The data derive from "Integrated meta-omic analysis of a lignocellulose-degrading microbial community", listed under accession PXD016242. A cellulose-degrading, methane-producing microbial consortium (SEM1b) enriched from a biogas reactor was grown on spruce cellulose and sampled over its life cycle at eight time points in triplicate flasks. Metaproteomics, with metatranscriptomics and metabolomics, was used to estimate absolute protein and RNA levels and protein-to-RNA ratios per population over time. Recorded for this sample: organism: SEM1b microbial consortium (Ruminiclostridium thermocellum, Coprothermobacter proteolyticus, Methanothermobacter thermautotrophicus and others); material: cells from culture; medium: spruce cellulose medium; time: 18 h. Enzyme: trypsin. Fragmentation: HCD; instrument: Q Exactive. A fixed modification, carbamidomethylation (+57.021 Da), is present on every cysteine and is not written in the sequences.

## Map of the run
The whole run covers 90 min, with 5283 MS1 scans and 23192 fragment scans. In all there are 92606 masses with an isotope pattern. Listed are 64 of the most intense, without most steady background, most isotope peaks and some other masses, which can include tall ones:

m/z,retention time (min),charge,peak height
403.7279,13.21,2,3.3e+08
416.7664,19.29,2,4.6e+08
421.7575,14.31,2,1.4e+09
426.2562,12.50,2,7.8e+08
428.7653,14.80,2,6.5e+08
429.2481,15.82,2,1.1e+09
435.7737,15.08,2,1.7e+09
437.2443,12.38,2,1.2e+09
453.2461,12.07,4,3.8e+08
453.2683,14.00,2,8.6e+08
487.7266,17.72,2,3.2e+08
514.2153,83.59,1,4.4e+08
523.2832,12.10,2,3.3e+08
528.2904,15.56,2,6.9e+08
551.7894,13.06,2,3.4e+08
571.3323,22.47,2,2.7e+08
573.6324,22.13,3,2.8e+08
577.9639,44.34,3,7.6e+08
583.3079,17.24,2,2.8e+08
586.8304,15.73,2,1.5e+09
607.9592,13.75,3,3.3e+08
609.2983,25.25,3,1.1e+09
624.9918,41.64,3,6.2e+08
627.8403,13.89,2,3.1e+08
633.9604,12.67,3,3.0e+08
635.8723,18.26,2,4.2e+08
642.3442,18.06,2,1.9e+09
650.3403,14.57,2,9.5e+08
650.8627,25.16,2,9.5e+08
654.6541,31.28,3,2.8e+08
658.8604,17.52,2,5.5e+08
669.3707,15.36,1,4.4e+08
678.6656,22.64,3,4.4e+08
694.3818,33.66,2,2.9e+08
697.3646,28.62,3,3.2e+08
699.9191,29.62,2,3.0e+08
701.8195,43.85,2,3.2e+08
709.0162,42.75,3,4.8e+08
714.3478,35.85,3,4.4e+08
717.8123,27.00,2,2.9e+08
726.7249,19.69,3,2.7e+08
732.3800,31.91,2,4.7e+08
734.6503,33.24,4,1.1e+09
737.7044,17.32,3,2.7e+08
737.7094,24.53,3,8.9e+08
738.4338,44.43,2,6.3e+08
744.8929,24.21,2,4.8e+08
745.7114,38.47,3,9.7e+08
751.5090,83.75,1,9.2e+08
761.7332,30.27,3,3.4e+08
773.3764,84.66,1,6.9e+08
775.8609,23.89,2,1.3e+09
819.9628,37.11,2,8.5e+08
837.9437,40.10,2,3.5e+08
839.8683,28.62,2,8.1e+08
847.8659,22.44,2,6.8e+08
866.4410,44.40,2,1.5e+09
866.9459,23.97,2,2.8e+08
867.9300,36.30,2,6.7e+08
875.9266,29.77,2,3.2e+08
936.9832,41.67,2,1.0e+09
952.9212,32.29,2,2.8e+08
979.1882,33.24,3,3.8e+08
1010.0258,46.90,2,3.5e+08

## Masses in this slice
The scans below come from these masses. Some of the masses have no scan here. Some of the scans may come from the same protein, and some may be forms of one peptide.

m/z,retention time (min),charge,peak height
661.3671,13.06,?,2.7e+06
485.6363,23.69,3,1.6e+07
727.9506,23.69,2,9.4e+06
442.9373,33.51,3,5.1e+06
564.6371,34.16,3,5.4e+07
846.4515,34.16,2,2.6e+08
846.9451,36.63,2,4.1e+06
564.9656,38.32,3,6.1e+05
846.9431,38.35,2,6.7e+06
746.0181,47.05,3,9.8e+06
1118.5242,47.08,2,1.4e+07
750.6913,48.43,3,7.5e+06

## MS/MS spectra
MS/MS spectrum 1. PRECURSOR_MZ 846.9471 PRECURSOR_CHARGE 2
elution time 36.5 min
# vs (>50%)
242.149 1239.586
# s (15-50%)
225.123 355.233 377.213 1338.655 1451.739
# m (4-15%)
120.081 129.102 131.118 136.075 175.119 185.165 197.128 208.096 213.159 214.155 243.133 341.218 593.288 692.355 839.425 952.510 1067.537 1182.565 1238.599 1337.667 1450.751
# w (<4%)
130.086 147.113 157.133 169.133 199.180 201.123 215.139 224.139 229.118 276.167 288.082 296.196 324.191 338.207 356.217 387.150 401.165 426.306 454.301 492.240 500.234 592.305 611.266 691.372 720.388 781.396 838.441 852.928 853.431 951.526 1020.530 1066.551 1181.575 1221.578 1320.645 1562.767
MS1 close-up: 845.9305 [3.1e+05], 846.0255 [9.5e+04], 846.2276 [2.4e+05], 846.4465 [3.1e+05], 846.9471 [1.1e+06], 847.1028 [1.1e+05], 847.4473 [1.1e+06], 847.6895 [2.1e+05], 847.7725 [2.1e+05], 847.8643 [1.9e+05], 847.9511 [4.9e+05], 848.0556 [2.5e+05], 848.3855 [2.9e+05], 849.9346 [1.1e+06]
Peptide: IQLVGDDLFVTN[Deamidated]TTR (0.99)
Source protein: Enolase (eno, A3DBQ5, Acetivibrio thermocellus)
Fragment annotation:
242.149: b2
1239.586: y11
355.233: b3
1338.655: y12
1451.739: y13
377.213: y3
225.123: b2-NH3
952.510: y8
839.425: y7
1067.537: y9
593.288: y5
692.355: y6
185.165: int(LV-CO)
120.081: imm F
1182.565: y10
214.155: a2
175.119: y1
213.159: int(LV)
341.218: int(QLV)
492.240: y4
201.123: int(VT)
387.150: int(VGDD)
401.165: int(GDDL)
338.207: b3-NH3
1221.578: y11-H2O
1562.767: y14-NH3
781.396: y14-H2O++
288.082: int(GDD)
276.167: y2
229.118: int(DL)
224.139: b2-H2O
454.301: b4
426.306: a4
1320.645: y12-H2O

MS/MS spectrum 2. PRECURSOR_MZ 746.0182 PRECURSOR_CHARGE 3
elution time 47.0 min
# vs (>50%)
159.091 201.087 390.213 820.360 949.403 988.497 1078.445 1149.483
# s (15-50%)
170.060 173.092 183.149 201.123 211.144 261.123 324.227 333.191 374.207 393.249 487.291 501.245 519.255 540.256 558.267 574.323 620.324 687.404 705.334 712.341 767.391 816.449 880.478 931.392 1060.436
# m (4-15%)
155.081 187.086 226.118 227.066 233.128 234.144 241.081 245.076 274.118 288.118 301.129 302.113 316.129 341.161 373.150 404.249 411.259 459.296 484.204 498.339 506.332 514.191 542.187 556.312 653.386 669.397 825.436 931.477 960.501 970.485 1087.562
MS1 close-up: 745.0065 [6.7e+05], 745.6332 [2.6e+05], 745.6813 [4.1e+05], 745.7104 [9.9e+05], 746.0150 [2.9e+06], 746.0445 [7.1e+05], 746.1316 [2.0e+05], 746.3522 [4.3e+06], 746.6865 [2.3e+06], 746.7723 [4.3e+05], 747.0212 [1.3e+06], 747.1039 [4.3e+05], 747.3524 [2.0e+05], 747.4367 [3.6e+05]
Peptide: YPIISLEDGVAEEDWEGWK (0.98)
Source protein: Enolase (eno, A3DBQ5, Acetivibrio thermocellus)
Fragment annotation:
390.213: y3
159.091: imm W
949.403: y7
1149.483: y9
201.087: int(AE)
988.497: b9
1078.445: y8
820.360: y6
705.334: y5
519.255: y4
173.092: int(AE-CO)
211.144: int(PI)
487.291: b4
374.207: b3
324.227: int(PII)
333.191: y2
261.123: b2
183.149: int(PI-CO)
816.449: b7
574.323: b5
501.245: y4-H2O
1060.436: y8-H2O
931.392: y7-H2O
687.404: b6
201.123: int(IS)
1087.562: b10
459.296: a4
411.259: int(PIIS)
245.076: int(ED)
556.312: b5-H2O
931.477: b8
233.128: a2
653.386: int(PIISLE)
227.066: int(ED-H2O)
302.113: int(DW)
373.150: int(WEG)
970.485: b9-H2O
669.397: b6-H2O
316.129: int(WE)
274.118: int(DW-CO)
960.501: a9
Probable co-eluting peptide: HYASVPGWASAEVIFSEGLSK [z=3] - y2 234.144, b2 301.129, y4 404.249, b5 558.267, y6 620.324, b7 712.341, y7 767.391, y8 880.478

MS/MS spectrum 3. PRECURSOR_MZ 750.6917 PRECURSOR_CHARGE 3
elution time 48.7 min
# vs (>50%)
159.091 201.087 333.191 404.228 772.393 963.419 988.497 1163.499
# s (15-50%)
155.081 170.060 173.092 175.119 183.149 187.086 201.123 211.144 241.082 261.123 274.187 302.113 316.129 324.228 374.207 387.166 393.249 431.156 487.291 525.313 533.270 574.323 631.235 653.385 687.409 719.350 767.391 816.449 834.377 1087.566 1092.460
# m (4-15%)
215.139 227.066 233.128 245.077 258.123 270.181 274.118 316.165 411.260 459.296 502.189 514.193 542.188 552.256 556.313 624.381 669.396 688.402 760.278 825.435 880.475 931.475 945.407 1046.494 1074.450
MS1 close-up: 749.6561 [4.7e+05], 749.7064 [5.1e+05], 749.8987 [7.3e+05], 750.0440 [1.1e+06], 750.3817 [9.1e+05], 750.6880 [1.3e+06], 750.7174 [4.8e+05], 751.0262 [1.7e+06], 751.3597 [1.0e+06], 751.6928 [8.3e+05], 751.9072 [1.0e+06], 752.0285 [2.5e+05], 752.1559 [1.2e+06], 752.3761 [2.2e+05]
Peptide: not identified

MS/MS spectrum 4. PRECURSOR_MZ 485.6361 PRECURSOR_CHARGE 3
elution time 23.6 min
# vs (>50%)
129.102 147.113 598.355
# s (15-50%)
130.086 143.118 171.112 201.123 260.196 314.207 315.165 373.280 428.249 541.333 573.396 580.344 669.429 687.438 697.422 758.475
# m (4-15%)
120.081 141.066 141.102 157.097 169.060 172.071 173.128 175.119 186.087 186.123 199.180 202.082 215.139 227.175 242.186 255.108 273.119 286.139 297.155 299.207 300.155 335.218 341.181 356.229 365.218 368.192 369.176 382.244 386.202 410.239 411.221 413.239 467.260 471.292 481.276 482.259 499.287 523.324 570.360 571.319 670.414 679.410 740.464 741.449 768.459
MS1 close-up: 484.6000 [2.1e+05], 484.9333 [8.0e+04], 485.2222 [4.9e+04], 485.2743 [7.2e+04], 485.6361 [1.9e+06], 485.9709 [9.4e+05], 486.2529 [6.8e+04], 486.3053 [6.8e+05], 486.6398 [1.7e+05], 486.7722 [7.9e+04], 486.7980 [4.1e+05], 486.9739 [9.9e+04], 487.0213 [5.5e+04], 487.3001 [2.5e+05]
Peptide: KGIELGVANSILIK (0.99)
Source protein: Enolase (eno, A3DBQ5, Acetivibrio thermocellus)
Fragment annotation:
598.355: b6
129.102: y1-H2O
147.113: y1
697.422: b7
758.475: y7
428.249: b4
687.438: y6
373.280: y3
260.196: y2
143.118: int(GI-CO)
315.165: int(NSI)
573.396: y5
130.086: y1-NH3
580.344: b6-H2O
171.112: int(GI)
201.123: int(SI)
541.333: b5
314.207: int(SIL)
669.429: y6-H2O
186.087: int(AN)
741.449: y7-NH3
410.239: b4-H2O
199.180: int(IL-CO)
300.155: int(GIE)
297.155: int(NSI-H2O)
670.414: y6-NH3
570.360: a6
227.175: int(IL)
273.119: int(ANS)
768.459: b8
255.108: int(ANS-H2O)
202.082: int(NS)
299.207: b3
386.202: int(ANSI)
173.128: int(SI-CO)
411.221: b4-NH3
157.097: int(GV)
141.102: b3-H2O++
679.410: b7-H2O
242.186: y2-H2O
523.324: b5-H2O
186.123: b2
335.218: y6-H2O++
413.239: int(GIEL)
740.464: y7-H2O

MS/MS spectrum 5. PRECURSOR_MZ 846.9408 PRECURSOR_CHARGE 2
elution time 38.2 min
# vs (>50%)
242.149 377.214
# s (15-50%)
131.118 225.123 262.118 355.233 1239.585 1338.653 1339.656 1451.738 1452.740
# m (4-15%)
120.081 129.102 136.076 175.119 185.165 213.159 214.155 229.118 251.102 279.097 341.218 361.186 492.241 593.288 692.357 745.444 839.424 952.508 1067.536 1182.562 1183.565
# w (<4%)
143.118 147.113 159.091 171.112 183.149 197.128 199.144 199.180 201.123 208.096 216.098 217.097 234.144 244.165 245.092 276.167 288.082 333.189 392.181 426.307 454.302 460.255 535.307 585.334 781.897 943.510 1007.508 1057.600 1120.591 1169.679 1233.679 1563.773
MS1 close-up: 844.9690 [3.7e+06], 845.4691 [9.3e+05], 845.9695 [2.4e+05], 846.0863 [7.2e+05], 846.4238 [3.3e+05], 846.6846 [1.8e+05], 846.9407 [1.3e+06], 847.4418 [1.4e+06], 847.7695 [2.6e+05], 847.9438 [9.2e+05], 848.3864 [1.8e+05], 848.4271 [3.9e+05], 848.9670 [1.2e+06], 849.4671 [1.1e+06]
The same precursor as scan 1, but 2 min later. Recurring here: that scan's y6, y7, y8, y9, y10, y11, y12 and y13.
Peptide: IQLVGDDLFVTN[Deamidated]TTR (0.99)
Source protein: Enolase (eno, A3DBQ5, Acetivibrio thermocellus)
Fragment annotation:
242.149: b2
377.214: y3
1239.585: y11
355.233: b3
1452.740: y13 isotope
1339.656: y12 isotope
1338.653: y12
1451.738: y13
225.123: b2-NH3
492.241: y4
593.288: y5
839.424: y7
952.508: y8
120.081: imm F
692.357: y6
1067.536: y9
185.165: int(LV-CO)
175.119: y1
214.155: a2
213.159: int(LV)
341.218: int(QLV)
1183.565: y10 isotope
1182.562: y10
229.118: int(DL)
276.167: y2
201.123: int(VT)
454.302: b4
288.082: int(GDD)
426.307: a4

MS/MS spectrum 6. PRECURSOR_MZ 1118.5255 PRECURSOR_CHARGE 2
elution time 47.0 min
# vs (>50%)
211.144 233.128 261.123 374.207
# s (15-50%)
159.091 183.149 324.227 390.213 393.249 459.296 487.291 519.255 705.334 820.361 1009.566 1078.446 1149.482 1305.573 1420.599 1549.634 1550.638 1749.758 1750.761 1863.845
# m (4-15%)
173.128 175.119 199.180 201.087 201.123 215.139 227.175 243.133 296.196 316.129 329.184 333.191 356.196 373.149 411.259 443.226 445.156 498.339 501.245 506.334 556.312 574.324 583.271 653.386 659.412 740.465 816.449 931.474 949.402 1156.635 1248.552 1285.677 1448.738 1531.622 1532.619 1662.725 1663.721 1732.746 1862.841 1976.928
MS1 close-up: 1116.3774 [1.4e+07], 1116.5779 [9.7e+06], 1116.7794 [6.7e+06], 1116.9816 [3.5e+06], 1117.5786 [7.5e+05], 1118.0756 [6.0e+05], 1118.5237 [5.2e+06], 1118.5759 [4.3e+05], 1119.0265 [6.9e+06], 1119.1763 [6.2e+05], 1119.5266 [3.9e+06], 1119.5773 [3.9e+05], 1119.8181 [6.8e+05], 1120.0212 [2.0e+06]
Same neutral mass as scan 2, in a different charge state and at about the same time. Recurring here: scan 2's y2, y3, y4, y5, y6, y7, y8 and y9.
Peptide: YPIISLEDGVAEEDWEGWK (0.99)
Source protein: Enolase (eno, A3DBQ5, Acetivibrio thermocellus)
Fragment annotation:
261.123: b2
374.207: b3
211.144: int(PI)
233.128: a2
1750.761: y15 isotope
705.334: y5
183.149: int(PI-CO)
390.213: y3
324.227: int(PII)
1305.573: y11
1149.482: y9
1749.758: y15
487.291: b4
459.296: a4
159.091: imm W
1863.845: y16 isotope
1550.638: y13 isotope
1420.599: y12
519.255: y4
1549.634: y13
820.361: y6
1078.446: y8
1663.721: y14 isotope
949.402: y7
333.191: y2
1862.841: y16
1662.725: y14
411.259: int(PIIS)
574.324: b5
356.196: b3-H2O
556.312: b5-H2O
243.133: int(LE)
201.123: int(IS)
215.139: int(LE-CO)
1532.619: y13-NH3
931.474: b8
501.245: y4-H2O
1248.552: y10
445.156: int(AEED)
653.386: int(PIISLE)
1531.622: y13-H2O
816.449: b7
201.087: int(AE)
316.129: int(WE)
373.149: int(WEG)
173.128: int(IS-CO)
199.180: int(II-CO)
227.175: int(II)

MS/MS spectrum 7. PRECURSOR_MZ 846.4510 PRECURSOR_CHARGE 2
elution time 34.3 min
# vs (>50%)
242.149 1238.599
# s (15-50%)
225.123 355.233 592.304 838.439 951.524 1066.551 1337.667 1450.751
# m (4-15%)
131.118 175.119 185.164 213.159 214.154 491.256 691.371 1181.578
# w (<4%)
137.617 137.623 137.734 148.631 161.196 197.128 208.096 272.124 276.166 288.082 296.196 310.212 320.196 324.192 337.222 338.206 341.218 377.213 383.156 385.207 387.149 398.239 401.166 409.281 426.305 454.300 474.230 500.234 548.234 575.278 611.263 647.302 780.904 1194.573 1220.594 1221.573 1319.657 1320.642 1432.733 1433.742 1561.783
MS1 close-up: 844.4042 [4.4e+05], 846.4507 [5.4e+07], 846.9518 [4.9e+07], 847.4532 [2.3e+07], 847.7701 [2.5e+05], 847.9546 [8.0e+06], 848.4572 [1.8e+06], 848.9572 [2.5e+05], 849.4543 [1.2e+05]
Relative to scan 5, this peptide measures about 0.98 Da lighter. The peaks in common include that scan's b2, b3, b4, y1, y2 and y3. Moved by the same mass: that scan's y4 to 491.256, y5 to 592.304, y6 to 691.371, y7 to 838.439, y8 to 951.524.
Peptide: IQLVGDDLFVTNTTR (0.99)
Source protein: Enolase (eno, A3DBQ5, Acetivibrio thermocellus)
Fragment annotation:
242.149: b2
1238.599: y11
1337.667: y12
355.233: b3
1450.751: y13
838.439: y7
592.304: y5
951.524: y8
225.123: b2-NH3
1066.551: y9
691.371: y6
1181.578: y10
185.164: int(LV-CO)
214.154: a2
175.119: y1
491.256: y4
213.159: int(LV)
341.218: int(QLV)
377.213: y3
780.904: y14-H2O++
1221.573: y11-NH3
276.166: y2
454.300: b4
1561.783: y14-NH3
387.149: int(VGDD)
288.082: int(GDD)
426.305: a4
338.206: b3-NH3
1320.642: y12-NH3
401.166: int(GDDL)
1220.594: y11-H2O
575.278: y5-NH3
385.207: int(LVGD)
474.230: y4-NH3
272.124: int(VGD)
1319.657: y12-H2O
398.239: int(QLVG)
337.222: b3-H2O
1432.733: y13-H2O

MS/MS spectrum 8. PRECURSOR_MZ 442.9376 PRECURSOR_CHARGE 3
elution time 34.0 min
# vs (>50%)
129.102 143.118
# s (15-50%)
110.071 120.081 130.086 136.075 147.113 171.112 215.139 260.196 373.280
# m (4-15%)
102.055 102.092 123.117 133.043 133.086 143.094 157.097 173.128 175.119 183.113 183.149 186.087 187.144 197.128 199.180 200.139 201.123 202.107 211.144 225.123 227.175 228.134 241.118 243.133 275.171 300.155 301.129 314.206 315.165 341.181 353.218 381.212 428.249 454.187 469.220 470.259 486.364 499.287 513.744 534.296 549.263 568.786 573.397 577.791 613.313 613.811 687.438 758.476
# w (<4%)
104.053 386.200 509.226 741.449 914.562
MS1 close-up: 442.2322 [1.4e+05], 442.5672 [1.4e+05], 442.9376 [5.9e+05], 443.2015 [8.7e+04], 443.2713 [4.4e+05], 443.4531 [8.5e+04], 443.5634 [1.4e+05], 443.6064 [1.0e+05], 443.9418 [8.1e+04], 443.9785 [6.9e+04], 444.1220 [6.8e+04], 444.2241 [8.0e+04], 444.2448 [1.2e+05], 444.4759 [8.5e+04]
Against scan 4, the neutral mass is about 128.10 Da lighter. Shared peaks include that scan's y1, y2, y3, y5, y6 and y7. Shifted by that mass: that scan's b3 to 171.112 (b2 here), b4 to 300.155 (b3 here), b6 to 470.259 (b5 here).
Peptide: GIELGVANSILIK (0.99)
Source protein: Enolase (eno, A3DBQ5, Acetivibrio thermocellus)
Fragment annotation:
143.118: a2
129.102: y1-H2O
147.113: y1
130.086: y1-NH3
171.112: b2
215.139: int(IE-CO)
373.280: y3
260.196: y2
102.055: imm E
199.180: int(IL-CO)
687.438: y6
758.476: y7
300.155: b3
173.128: int(SI-CO)
225.123: int(IE-H2O)
201.123: int(SI)
573.397: y5
227.175: int(IL)
243.133: int(IE)
315.165: int(NSI)
486.364: y4
314.206: int(SIL)
428.249: int(NSIL)
187.144: y3++
228.134: int(GVA)
183.113: int(SI-H2O)
157.097: int(GV)
186.087: int(AN)
470.259: b5
914.562: y9
386.200: int(ANSI)
741.449: y7-NH3

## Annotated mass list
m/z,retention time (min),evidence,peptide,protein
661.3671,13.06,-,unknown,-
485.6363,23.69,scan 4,KGIELGVANSILIK,eno
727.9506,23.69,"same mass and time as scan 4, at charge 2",KGIELGVANSILIK,eno
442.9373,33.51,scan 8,GIELGVANSILIK,eno
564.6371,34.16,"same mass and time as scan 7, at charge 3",IQLVGDDLFVTNTTR,eno
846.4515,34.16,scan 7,IQLVGDDLFVTNTTR,eno
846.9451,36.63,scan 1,IQLVGDDLFVTN[Deamidated]TTR,eno
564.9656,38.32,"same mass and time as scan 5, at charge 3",IQLVGDDLFVTN[Deamidated]TTR,eno
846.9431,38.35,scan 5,IQLVGDDLFVTN[Deamidated]TTR,eno
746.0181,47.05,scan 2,YPIISLEDGVAEEDWEGWK,eno
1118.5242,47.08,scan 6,YPIISLEDGVAEEDWEGWK,eno
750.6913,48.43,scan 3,unknown,-

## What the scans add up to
- Scans 1, 2, 4, 5, 6, 7 and 8: 4 peptides of Enolase (eno, A3DBQ5, Acetivibrio thermocellus). These scans cover residues 283-301, 311-325 and 328-341 of its 433 residues.